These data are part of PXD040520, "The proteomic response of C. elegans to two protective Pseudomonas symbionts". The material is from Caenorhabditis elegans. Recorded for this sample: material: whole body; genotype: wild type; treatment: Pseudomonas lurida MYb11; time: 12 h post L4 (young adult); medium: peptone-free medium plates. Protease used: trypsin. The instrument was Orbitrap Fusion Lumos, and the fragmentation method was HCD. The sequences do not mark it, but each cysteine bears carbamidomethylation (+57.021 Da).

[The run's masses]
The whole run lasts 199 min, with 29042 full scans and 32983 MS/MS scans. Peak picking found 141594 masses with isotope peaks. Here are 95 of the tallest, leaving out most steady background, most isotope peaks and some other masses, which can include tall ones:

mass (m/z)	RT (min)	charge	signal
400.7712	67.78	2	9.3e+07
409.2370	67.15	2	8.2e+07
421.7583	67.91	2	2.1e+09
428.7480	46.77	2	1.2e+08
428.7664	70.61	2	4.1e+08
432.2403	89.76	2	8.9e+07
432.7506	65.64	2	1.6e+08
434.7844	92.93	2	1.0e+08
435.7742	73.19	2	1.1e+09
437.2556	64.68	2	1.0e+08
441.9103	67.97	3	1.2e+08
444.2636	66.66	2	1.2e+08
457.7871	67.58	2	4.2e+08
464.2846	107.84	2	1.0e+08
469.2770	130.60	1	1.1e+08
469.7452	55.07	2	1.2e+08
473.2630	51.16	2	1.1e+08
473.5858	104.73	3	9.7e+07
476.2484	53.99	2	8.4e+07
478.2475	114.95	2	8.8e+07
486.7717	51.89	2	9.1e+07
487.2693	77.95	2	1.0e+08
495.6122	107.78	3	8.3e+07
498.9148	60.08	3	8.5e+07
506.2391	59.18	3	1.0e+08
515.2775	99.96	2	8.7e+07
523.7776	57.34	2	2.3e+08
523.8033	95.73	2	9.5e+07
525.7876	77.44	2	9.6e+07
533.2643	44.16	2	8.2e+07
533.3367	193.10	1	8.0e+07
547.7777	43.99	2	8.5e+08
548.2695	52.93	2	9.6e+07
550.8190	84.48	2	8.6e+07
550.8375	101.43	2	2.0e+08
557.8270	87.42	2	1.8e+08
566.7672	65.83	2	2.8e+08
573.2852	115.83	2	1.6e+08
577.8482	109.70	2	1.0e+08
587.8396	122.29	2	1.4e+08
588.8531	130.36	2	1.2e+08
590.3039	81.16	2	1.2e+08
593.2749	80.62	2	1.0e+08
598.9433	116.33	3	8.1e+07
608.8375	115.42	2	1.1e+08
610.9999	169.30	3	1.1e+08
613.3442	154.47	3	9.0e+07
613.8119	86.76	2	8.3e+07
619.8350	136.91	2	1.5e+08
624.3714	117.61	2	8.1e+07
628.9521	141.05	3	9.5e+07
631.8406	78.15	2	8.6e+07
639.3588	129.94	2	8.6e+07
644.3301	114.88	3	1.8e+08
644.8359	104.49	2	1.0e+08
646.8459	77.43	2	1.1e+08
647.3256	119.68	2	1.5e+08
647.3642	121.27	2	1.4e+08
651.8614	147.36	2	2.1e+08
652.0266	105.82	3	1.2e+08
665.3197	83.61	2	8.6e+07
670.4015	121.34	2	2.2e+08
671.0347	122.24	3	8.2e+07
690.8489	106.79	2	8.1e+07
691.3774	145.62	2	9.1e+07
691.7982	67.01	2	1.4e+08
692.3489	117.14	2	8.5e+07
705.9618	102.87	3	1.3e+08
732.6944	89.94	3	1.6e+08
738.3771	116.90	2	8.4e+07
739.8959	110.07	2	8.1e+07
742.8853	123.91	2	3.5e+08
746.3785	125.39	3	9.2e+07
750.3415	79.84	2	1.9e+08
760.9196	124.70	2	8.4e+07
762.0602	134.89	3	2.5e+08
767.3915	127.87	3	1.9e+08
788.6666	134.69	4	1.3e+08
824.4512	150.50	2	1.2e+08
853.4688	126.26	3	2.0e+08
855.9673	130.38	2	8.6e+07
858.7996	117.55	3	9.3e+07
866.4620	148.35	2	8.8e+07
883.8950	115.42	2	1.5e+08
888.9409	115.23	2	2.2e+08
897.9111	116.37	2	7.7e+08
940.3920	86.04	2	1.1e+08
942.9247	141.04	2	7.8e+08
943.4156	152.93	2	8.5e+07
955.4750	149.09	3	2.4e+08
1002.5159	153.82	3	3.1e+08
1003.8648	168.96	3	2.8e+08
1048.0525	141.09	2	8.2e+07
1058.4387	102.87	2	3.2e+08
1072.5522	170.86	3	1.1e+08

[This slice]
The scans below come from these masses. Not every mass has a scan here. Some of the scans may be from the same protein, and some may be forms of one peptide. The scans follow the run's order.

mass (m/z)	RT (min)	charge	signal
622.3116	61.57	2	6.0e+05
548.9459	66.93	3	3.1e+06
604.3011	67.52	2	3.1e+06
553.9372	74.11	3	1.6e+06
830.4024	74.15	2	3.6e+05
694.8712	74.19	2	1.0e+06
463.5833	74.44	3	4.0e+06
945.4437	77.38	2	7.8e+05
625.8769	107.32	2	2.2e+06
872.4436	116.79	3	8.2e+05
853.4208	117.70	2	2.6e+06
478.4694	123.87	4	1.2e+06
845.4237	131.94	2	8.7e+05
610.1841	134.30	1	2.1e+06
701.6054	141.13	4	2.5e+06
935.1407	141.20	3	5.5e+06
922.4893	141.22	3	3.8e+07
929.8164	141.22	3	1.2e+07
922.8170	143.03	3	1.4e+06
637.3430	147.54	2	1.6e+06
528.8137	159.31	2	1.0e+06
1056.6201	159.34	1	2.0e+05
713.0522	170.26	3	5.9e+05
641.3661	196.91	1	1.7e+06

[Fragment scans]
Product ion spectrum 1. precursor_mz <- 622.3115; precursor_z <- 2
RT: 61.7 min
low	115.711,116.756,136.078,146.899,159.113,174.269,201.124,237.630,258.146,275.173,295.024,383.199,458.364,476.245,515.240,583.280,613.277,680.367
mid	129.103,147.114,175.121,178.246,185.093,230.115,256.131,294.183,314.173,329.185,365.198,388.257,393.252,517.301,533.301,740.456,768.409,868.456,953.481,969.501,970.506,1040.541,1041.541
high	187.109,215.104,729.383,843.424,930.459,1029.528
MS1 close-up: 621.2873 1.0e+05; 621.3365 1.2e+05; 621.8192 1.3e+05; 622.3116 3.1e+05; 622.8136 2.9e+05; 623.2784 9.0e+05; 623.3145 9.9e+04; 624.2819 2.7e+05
Annotated peaks:
y1-H2O: 129.103
y1: 147.114
a2: 187.109
b2: 215.104
y2-NH3: 258.146
y2: 275.173
b3: 314.173
y6++: 365.198
y3: 388.257
y4: 517.301
int. PDEIQ: 583.280
y6: 729.383
y7: 843.424
y8: 930.459
y9: 1029.528
Best match: DVVSNPDEIQK
Probability correct: 99%

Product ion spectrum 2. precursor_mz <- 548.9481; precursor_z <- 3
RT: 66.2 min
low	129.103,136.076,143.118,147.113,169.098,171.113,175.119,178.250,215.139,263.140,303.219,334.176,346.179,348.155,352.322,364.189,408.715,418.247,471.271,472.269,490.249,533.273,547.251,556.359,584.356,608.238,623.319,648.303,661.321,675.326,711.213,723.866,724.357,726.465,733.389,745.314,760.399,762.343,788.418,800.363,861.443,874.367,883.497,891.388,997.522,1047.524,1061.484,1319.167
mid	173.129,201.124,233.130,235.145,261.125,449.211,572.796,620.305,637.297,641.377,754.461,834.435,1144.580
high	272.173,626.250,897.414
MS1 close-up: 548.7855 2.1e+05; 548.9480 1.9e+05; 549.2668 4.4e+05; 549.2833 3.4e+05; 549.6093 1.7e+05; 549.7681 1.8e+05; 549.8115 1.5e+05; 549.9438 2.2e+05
Annotated peaks:
y1: 175.119
b4: 471.271
y4: 547.251
a5: 556.359
b5: 584.356
b6: 641.377
y5: 648.303
a7: 726.465
y6-NH3: 745.314
b7: 754.461
y6: 762.343
y7-NH3: 874.367
b8: 883.497
y7: 891.388
y9: 1061.484
Best match: RLNSIGLENTEENR
Probability correct: 99%

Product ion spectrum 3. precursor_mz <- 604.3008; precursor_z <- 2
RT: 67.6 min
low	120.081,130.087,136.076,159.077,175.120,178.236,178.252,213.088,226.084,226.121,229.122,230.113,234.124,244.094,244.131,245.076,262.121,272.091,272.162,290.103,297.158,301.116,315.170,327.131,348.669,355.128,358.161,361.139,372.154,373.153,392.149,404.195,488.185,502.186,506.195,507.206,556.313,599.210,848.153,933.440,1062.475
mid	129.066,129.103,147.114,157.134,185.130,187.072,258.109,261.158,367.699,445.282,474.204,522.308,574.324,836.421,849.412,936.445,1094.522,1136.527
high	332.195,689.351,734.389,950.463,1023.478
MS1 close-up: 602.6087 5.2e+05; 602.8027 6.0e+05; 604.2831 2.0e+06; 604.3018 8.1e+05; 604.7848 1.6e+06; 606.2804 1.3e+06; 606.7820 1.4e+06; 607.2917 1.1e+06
Annotated peaks:
Imm-Y: 136.076
a2: 157.134
y1: 175.120
b2: 185.130
b3: 272.162
int. ASSD: 361.139
y6++: 367.699
y4: 522.308
y6: 734.389
y7: 849.412
y8: 936.445
y9: 1023.478
y10: 1094.522
Best match: LASSDPDYAIR
Probability correct: 99%
Probably co-isolated: AGENFDEIANK, charge 2, m/z 604.28; its peaks: b2 129.066, y1 147.114, b3 258.109, y2 261.158, y3 332.195, b4 372.154, y4 445.282, y5 574.324, y6 689.351, y7 836.421, y8 950.463, y10 1136.527

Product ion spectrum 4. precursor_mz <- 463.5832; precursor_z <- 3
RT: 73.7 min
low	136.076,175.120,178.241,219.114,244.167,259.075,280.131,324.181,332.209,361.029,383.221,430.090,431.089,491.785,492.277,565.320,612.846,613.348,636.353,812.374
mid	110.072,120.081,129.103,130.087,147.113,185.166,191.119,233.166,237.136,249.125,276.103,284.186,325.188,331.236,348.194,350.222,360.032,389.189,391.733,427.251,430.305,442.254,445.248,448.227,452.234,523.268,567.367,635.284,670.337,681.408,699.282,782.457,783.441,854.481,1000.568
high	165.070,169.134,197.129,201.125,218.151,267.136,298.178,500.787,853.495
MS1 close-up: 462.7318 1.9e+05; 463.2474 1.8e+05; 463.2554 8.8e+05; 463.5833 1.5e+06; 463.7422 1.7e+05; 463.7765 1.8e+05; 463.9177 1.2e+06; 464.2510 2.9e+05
Annotated peaks:
Imm-H: 110.072
Imm-F: 120.081
y1-H2O: 129.103
y1-NH3: 130.087
y1: 147.113
y2-NH3: 201.125
y2: 218.151
b2-NH3: 259.075
b2: 276.103
y5++: 284.186
b3-CH4SO: 325.188
y3: 331.236
int. HVI: 350.222
y7-NH3++: 383.221
b3: 389.189
y7++: 391.733
y8++: 427.251
y4: 430.305
precursor-CH4SO+++: 442.254
y9-H2O++: 491.785
y9-NH3++: 492.277
y9++: 500.787
y5: 567.367
y11-NH3++: 612.846
y11-NH3++ isotope: 613.348
y6: 681.408
y7: 782.457
y8: 853.495
y9: 1000.568
Best match: M[Oxidation]QIFATNHVIAK
Probability correct: 99%

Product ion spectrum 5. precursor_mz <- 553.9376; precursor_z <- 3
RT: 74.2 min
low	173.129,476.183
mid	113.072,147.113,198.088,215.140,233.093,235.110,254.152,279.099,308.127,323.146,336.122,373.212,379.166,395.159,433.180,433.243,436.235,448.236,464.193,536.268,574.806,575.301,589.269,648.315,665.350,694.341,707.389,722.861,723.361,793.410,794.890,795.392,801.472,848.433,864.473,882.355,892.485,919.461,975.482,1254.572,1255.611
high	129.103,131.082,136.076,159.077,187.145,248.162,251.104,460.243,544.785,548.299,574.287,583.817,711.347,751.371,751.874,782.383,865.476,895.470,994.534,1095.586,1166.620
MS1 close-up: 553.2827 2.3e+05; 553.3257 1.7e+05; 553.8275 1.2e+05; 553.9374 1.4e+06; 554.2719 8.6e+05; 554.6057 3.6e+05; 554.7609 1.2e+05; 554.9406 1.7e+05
Annotated peaks:
y1-H2O: 129.103
a2: 131.082
Imm-Y: 136.076
y1: 147.113
b2: 159.077
b3-H2O: 198.088
int. YA: 235.110
y2: 248.162
int. N[Deamidated]Y-CO: 251.104
int. N[Deamidated]Y: 279.099
int. AHN: 323.146
int. GN[Deamidated]Y: 336.122
int. IAHN: 436.235
y8++: 448.236
y4: 460.243
int. HNPD: 464.193
b5-H2O: 476.183
y10++: 548.299
y5: 574.287
y11-H2O++: 574.806
y11-NH3++: 575.301
y11++: 583.817
y12++: 665.350
y6: 711.347
y13++: 722.861
y13++ isotope: 723.361
y14++: 751.371
y14++ isotope: 751.874
y7: 782.383
y15++: 794.890
y15++ isotope: 795.392
y8: 895.470
y9: 994.534
y10: 1095.586
y11: 1166.620
Best match: ASGN[Deamidated]YATVIAHNPDTK
Probability correct: 99%

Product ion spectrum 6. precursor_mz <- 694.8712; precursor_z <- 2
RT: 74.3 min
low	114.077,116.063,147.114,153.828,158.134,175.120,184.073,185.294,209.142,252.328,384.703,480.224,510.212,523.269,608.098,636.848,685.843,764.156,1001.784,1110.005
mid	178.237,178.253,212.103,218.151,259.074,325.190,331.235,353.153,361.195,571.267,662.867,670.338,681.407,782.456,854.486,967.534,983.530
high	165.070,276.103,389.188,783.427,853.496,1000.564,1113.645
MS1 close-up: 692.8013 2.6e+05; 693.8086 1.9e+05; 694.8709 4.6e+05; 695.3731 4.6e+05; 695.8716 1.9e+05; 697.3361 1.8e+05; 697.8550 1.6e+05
Same neutral mass as scan 4, in a different charge state. Recurring here: that scan's b3, y1, y2, y3, y6, y7, y8 and y9.
Annotated peaks:
y1: 147.114
b2-CH4SO: 212.103
y2: 218.151
b2-NH3: 259.074
b2: 276.103
b3-CH4SO: 325.190
y3: 331.235
a3: 361.195
b3: 389.188
b8++: 480.224
y6: 681.407
y7: 782.456
y8: 853.496
y9-NH3: 983.530
y9: 1000.564
y10: 1113.645
Best match: M[Oxidation]QIFATNHVIAK
Probability correct: 99%

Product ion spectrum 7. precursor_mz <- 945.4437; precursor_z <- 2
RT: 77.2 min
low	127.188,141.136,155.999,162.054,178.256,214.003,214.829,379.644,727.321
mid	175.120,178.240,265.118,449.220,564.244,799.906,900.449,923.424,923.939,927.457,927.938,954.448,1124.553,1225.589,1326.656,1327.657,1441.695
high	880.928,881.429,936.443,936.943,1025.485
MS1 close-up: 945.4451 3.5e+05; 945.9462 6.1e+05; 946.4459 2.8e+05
Annotated peaks:
y1: 175.120
a2: 265.118
b3: 449.220
b4: 564.244
y5: 727.321
y15++: 880.928
y15++ isotope: 881.429
b8: 936.443
precursor-NH3++: 936.943
y8: 954.448
y9: 1025.485
y10: 1124.553
y11: 1225.589
y12: 1326.656
y12 isotope: 1327.657
y13: 1441.695
Best match: EYRDTTVAGAVTQCYR
Probability correct: 99%

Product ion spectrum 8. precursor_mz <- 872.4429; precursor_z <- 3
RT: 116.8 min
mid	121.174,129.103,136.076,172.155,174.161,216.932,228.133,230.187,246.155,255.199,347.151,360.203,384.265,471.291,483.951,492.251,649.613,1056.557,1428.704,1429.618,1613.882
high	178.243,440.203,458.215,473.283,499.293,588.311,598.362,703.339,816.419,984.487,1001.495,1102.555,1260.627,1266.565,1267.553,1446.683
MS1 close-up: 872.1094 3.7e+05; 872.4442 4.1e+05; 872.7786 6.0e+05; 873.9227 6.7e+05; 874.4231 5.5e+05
Annotated peaks:
int. LN: 228.133
y2: 246.155
y3: 360.203
a5: 471.291
y4: 473.283
y9-H2O++: 492.251
b5: 499.293
y5: 588.311
b6: 598.362
y6: 703.339
y7: 816.419
y9-NH3: 984.487
y9: 1001.495
y10: 1102.555
y12: 1260.627
y14: 1446.683
Best match: VDKGVVPMAGTIGEGTTQGLDDLNAR as its M+1 isotope
Probability correct: 90%

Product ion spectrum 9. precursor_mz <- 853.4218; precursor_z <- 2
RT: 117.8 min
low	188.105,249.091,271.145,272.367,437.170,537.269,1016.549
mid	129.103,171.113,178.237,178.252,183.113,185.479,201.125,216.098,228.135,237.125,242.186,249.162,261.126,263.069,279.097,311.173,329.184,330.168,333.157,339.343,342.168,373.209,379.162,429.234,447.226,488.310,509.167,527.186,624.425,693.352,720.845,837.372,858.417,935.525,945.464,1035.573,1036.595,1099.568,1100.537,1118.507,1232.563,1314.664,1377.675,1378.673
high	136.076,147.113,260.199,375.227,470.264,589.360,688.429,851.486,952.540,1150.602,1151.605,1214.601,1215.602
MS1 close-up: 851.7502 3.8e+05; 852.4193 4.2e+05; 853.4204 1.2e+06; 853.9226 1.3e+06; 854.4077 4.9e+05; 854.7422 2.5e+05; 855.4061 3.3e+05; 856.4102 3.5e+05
Annotated peaks:
y1-H2O: 129.103
Imm-Y: 136.076
y1: 147.113
b2: 171.113
int. VT-H2O: 183.113
int. VT: 201.125
int. GGT: 216.098
b3: 228.135
y2-H2O: 242.186
int. M[Oxidation]T: 249.091
y2: 260.199
int. DM[Oxidation]: 263.069
int. YD: 279.097
b4-H2O: 311.173
b4: 329.184
int. TLD: 330.168
y3: 375.227
int. GGTY: 379.162
int. VTLD: 429.234
int. GTYD: 437.170
y4: 488.310
int. TYDM[Oxidation]: 527.186
y5: 589.360
y6: 688.429
y7: 851.486
y8: 952.540
y9-CH4SO: 1035.573
y9: 1099.568
y10-CH4SO: 1150.602
y10-CH4SO isotope: 1151.605
y10: 1214.601
y10 isotope: 1215.602
y11: 1377.675
y11 isotope: 1378.673
Best match: IGGTYDM[Oxidation]TYVTLDIK
Probability correct: 99%

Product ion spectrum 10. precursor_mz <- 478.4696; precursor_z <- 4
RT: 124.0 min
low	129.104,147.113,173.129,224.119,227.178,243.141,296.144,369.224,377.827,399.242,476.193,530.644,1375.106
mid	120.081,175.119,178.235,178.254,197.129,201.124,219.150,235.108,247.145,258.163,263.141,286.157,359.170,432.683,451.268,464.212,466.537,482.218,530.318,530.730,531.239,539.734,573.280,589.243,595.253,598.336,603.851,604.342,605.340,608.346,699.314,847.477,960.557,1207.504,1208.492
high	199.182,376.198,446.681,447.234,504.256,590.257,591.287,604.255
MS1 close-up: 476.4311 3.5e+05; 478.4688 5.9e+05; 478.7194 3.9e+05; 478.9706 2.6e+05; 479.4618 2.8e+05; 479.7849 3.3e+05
Annotated peaks: no ion series assigned
Best match: unidentified

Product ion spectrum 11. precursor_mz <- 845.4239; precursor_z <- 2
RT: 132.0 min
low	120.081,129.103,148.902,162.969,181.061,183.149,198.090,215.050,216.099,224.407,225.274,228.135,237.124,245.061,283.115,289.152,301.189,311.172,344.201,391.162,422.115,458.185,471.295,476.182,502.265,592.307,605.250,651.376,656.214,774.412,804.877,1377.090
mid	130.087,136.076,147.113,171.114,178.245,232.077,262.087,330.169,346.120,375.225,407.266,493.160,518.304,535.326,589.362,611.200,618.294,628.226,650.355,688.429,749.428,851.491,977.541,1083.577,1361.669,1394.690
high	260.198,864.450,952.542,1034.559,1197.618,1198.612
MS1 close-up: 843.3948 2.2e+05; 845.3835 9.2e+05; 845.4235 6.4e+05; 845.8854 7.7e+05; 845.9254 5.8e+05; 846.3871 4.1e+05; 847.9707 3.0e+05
Relative to scan 9, the neutral mass is about 16.00 Da lighter. Recurring here: that scan's b3, y1, y2, y3, y5, y6, y7 and y8. Shifted by that mass: that scan's y9 to 1083.577, y10 to 1198.612, y11 to 1361.669.
Annotated peaks:
y1-H2O: 129.103
y1-NH3: 130.087
Imm-Y: 136.076
y1: 147.113
b2: 171.114
int. GGT-H2O: 198.090
int. GGT: 216.099
b3: 228.135
y2: 260.198
b4-H2O: 311.172
int. TLD: 330.169
y3: 375.225
y5: 589.362
y6: 688.429
y7: 851.491
y8: 952.542
y9: 1083.577
y10: 1198.612
y11: 1361.669
Best match: IGGTYDMTYVTLDIK
Probability correct: 99%
Probably co-isolated: ACNM[Oxidation]YGIDVDQFLK, charge 2, m/z 845.39; its peaks: b2 232.077, b3 346.120, y3 407.266, y4 535.326, y5 650.355, y7 864.450, y8 977.541, y9 1034.559, y10 1197.618

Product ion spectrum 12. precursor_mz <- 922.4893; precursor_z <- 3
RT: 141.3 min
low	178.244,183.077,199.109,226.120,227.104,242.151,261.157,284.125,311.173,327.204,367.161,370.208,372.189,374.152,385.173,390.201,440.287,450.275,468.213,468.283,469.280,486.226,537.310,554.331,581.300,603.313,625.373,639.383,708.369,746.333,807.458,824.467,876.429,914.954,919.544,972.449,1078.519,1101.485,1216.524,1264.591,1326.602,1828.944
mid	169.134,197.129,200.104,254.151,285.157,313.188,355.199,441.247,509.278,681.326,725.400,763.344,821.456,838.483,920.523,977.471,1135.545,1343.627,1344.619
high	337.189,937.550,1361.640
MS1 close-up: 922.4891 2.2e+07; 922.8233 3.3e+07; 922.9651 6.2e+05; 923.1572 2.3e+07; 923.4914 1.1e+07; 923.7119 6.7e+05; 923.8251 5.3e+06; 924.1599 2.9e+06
Annotated peaks:
int. VP-CO: 169.134
b2-NH3: 183.077
int. VP: 197.129
int. PE-CO: 199.109
b2: 200.104
int. PE: 227.104
int. QI: 242.151
int. PVG: 254.151
y2: 261.157
int. PEG: 284.125
int. IGN: 285.157
b3: 313.188
int. NIV: 327.204
int. PVGT: 355.199
int. QIQ: 370.208
y3-H2O: 372.189
int. CNV: 374.152
int. PEGT: 385.173
y3: 390.201
b4: 441.247
int. PVGTL: 468.283
b5-NH3: 537.310
b5: 554.331
y5: 603.313
y12++: 681.326
b7-NH3: 708.369
b7: 725.400
y6: 763.344
b8-NH3: 821.456
b8: 838.483
y7: 876.429
y17++: 914.954
b9-H2O: 919.544
b9-NH3: 920.523
b9: 937.550
y8: 977.471
y9: 1078.519
y10: 1135.545
y11: 1264.591
y12-H2O: 1343.627
y12-NH3: 1344.619
y12: 1361.640
Best match: AQIQIGNIVPVGTLPEGTTICNVENK
Probability correct: 99%

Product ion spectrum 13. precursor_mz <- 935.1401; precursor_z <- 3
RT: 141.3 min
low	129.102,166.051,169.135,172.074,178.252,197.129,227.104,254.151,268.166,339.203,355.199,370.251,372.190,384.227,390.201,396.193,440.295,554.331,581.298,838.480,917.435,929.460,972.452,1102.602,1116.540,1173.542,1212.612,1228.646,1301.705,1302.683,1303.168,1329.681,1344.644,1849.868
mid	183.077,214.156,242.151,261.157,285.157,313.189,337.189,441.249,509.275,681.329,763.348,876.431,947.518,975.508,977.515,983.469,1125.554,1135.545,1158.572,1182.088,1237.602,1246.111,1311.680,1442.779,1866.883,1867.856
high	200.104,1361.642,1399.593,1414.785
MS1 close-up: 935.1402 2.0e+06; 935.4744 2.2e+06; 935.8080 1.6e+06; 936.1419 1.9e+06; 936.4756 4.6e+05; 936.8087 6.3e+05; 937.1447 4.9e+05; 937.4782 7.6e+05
Annotated peaks: no ion series assigned
Best match: unidentified

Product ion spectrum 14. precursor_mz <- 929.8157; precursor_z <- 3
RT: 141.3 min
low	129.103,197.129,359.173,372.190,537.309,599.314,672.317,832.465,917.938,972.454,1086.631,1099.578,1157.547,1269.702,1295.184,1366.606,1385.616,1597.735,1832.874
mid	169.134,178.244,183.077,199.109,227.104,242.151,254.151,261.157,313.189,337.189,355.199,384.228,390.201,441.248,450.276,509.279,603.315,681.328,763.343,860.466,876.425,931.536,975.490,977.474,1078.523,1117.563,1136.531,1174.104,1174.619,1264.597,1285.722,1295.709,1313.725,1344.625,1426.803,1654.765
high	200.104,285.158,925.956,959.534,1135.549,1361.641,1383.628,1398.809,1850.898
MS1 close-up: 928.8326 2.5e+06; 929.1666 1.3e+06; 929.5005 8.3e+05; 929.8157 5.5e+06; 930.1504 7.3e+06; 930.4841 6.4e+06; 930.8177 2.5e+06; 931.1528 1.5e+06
Annotated peaks: no ion series assigned
Best match: not identified

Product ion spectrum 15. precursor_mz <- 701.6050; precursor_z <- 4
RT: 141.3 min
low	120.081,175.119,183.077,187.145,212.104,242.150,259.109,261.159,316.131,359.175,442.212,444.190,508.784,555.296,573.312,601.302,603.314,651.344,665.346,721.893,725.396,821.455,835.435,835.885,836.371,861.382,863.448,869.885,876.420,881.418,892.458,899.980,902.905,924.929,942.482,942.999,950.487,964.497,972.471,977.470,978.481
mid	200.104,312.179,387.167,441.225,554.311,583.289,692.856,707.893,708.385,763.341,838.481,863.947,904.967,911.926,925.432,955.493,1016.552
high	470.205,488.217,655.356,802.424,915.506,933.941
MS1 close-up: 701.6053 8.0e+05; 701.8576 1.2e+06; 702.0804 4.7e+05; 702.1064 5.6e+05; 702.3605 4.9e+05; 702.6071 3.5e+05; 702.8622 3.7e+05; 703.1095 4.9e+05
Annotated peaks:
b2-NH3: 183.077
b2: 200.104
y2: 261.159
y5: 603.314
b7: 725.396
y6: 763.341
b8-NH3: 821.455
y15++: 835.885
b8: 838.481
y7: 876.420
y17-H2O++: 924.929
y17-NH3++: 925.432
y17++: 933.941
y8: 977.470
y8 isotope: 978.481
Best match: AQIQIGNIVPVGTLPEGTTICNVENK with a potassium ion in place of a proton (+37.956 Da) (unlocalised)
Probability correct: 40%

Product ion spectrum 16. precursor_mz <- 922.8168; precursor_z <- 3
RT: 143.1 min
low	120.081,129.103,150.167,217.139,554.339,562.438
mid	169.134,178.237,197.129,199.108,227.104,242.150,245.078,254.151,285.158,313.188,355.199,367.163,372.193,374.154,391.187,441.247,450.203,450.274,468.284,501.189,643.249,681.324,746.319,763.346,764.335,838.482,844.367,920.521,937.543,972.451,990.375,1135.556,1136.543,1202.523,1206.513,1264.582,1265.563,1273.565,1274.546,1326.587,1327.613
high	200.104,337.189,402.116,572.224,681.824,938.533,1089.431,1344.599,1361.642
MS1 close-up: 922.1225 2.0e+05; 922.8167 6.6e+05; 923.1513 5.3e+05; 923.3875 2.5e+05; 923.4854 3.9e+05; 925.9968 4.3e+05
Annotated peaks:
y1-H2O: 129.103
b2: 200.104
int. PVG: 254.151
b3: 313.188
int. PVGT: 355.199
y3-H2O: 372.193
b4: 441.247
int. PVGTL: 468.284
b5: 554.339
y12++: 681.324
y12++ isotope: 681.824
y6-NH3: 746.319
y6: 763.346
b9-H2O: 920.521
b9: 938.533
y10: 1135.556
y11: 1264.582
y12: 1361.642
Best match: AQIQIGN[Deamidated]IVPVGTLPEGTTICNVENK
Probability correct: 30%
Next best: AQIQIGNIVPVGTLPEGTTICNVENK as its M+1 isotope 5%

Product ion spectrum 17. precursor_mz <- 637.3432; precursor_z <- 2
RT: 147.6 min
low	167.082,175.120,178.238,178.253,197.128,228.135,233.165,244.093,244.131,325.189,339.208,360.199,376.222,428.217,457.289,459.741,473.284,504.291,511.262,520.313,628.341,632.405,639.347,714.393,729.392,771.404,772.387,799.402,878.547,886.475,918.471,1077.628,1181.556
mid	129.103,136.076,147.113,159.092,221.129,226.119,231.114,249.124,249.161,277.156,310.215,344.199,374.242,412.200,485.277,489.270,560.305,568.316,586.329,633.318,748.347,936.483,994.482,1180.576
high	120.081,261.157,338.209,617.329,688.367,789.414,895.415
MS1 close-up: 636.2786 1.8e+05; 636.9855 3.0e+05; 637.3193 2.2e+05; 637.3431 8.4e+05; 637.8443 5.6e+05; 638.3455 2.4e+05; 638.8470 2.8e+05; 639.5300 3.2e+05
Annotated peaks:
Imm-F: 120.081
y1-H2O: 129.103
y1: 147.113
a2: 197.128
int. FT-CO: 221.129
int. LN: 228.135
int. FT-H2O: 231.114
int. GAD: 244.093
y2-NH3: 244.131
int. FT: 249.124
y2: 261.157
a3: 310.215
b3: 338.209
y3: 374.242
y9-H2O++: 459.741
b4: 485.277
y4: 489.270
y5: 560.305
b5-H2O: 568.316
b5: 586.329
y6: 617.329
precursor-H2O++: 628.341
b6-H2O: 639.347
y7: 688.367
b7: 714.393
y8-H2O: 771.404
y8-NH3: 772.387
y8: 789.414
y9-H2O: 918.471
y9: 936.483
Best match: [Gln->pyro-Glu]-QLLFTAGADLNK
Probability correct: 99%

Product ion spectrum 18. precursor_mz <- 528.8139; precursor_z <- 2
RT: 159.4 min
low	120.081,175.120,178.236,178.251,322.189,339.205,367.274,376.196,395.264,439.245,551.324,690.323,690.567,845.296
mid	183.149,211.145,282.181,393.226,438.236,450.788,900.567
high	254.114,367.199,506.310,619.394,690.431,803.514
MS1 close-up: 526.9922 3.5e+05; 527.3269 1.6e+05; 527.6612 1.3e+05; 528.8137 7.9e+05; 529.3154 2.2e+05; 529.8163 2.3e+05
Annotated peaks:
Imm-F: 120.081
y1: 175.120
int. PL-CO: 183.149
int. PL: 211.145
b3: 254.114
int. APL: 282.181
y2: 322.189
a4: 339.205
b4: 367.199
y3-NH3: 376.196
y3: 393.226
int. PLAI: 395.264
b5: 438.236
y8++: 450.788
y4: 506.310
b6: 551.324
y5: 619.394
y6: 690.431
y7: 803.514
y8: 900.567
Best match: [Formyl]-GAPLAIIAFR
Probability correct: 90%

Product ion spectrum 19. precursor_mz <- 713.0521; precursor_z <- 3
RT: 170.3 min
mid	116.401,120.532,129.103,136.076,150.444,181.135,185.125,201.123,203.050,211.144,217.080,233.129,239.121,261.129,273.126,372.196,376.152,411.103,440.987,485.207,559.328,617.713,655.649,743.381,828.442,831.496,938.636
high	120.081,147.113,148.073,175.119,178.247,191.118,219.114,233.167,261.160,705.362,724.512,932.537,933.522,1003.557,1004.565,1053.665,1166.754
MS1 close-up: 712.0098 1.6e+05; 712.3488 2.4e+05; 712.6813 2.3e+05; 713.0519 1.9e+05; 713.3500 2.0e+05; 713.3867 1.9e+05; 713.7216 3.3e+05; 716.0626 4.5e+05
Annotated peaks:
Imm-F: 120.081
y1-H2O: 129.103
Imm-Y: 136.076
y1: 147.113
a2: 191.118
b2: 219.114
int. PYD: 376.152
b6: 559.328
y7: 831.496
y8: 932.537
Best match: AFIGGLPYDSIATDIETILK
Probability correct: 90%

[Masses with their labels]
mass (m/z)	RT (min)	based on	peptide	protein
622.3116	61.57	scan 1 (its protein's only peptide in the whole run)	DVVSNPDEIQK	cest-33 (rests on one peptide)
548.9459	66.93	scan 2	RLNSIGLENTEENR	aldo-1
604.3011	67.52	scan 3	LASSDPDYAIR	ctl-1
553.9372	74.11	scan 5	ASGN[Deamidated]YATVIAHNPDTK	rpl-8
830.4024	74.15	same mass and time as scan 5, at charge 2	ASGN[Deamidated]YATVIAHNPDTK	rpl-8
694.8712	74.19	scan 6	M[Oxidation]QIFATNHVIAK	rpl-18A
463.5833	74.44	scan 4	M[Oxidation]QIFATNHVIAK	rpl-18A
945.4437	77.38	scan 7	EYRDTTVAGAVTQCYR	rpl-18A
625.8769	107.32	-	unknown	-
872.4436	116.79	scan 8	VDKGVVPMAGTIGEGTTQGLDDLNAR as its M+1 isotope	aldo-1
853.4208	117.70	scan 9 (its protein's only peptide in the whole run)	IGGTYDM[Oxidation]TYVTLDIK	ttr-16 (rests on one peptide)
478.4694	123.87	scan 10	unknown	-
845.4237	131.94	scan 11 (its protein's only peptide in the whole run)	IGGTYDMTYVTLDIK	ttr-16 (rests on one peptide)
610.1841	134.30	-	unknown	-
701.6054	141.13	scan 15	AQIQIGNIVPVGTLPEGTTICNVENK with a potassium ion in place of a proton (+37.956 Da) (unlocalised) (only a guess)	rpl-8, if the peptide is right
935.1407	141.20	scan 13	unknown	-
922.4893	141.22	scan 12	AQIQIGNIVPVGTLPEGTTICNVENK	rpl-8
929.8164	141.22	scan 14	unknown	-
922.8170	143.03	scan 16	AQIQIGN[Deamidated]IVPVGTLPEGTTICNVENK (only a guess)	rpl-8, if the peptide is right
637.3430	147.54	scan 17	[Gln->pyro-Glu]-QLLFTAGADLNK	aldo-1
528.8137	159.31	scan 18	[Formyl]-GAPLAIIAFR	rpl-8
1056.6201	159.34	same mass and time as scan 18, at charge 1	[Formyl]-GAPLAIIAFR	rpl-8
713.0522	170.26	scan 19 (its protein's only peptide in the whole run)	AFIGGLPYDSIATDIETILK	drr-2 (rests on one peptide)
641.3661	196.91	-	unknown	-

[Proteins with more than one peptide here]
- Scans 2, 8 and 17: 3 peptides of Fructose-bisphosphate aldolase 1 (aldo-1, P54216). These scans cover residues 43-56, 61-72 and 109-134 of its 366 residues.
- Scans 4, 6 and 7: 2 peptides of Large ribosomal subunit protein eL20 (rpl-18A, O44480). These scans cover residues 33-44 and 99-114 of its 180 residues.
- Scans 5, 12 and 18: 3 peptides of Large ribosomal subunit protein uL2 (rpl-8, Q9XVF7). These scans cover residues 55-64, 94-119 and 129-144 of its 260 residues. Scans 15 and 16 may belong here too.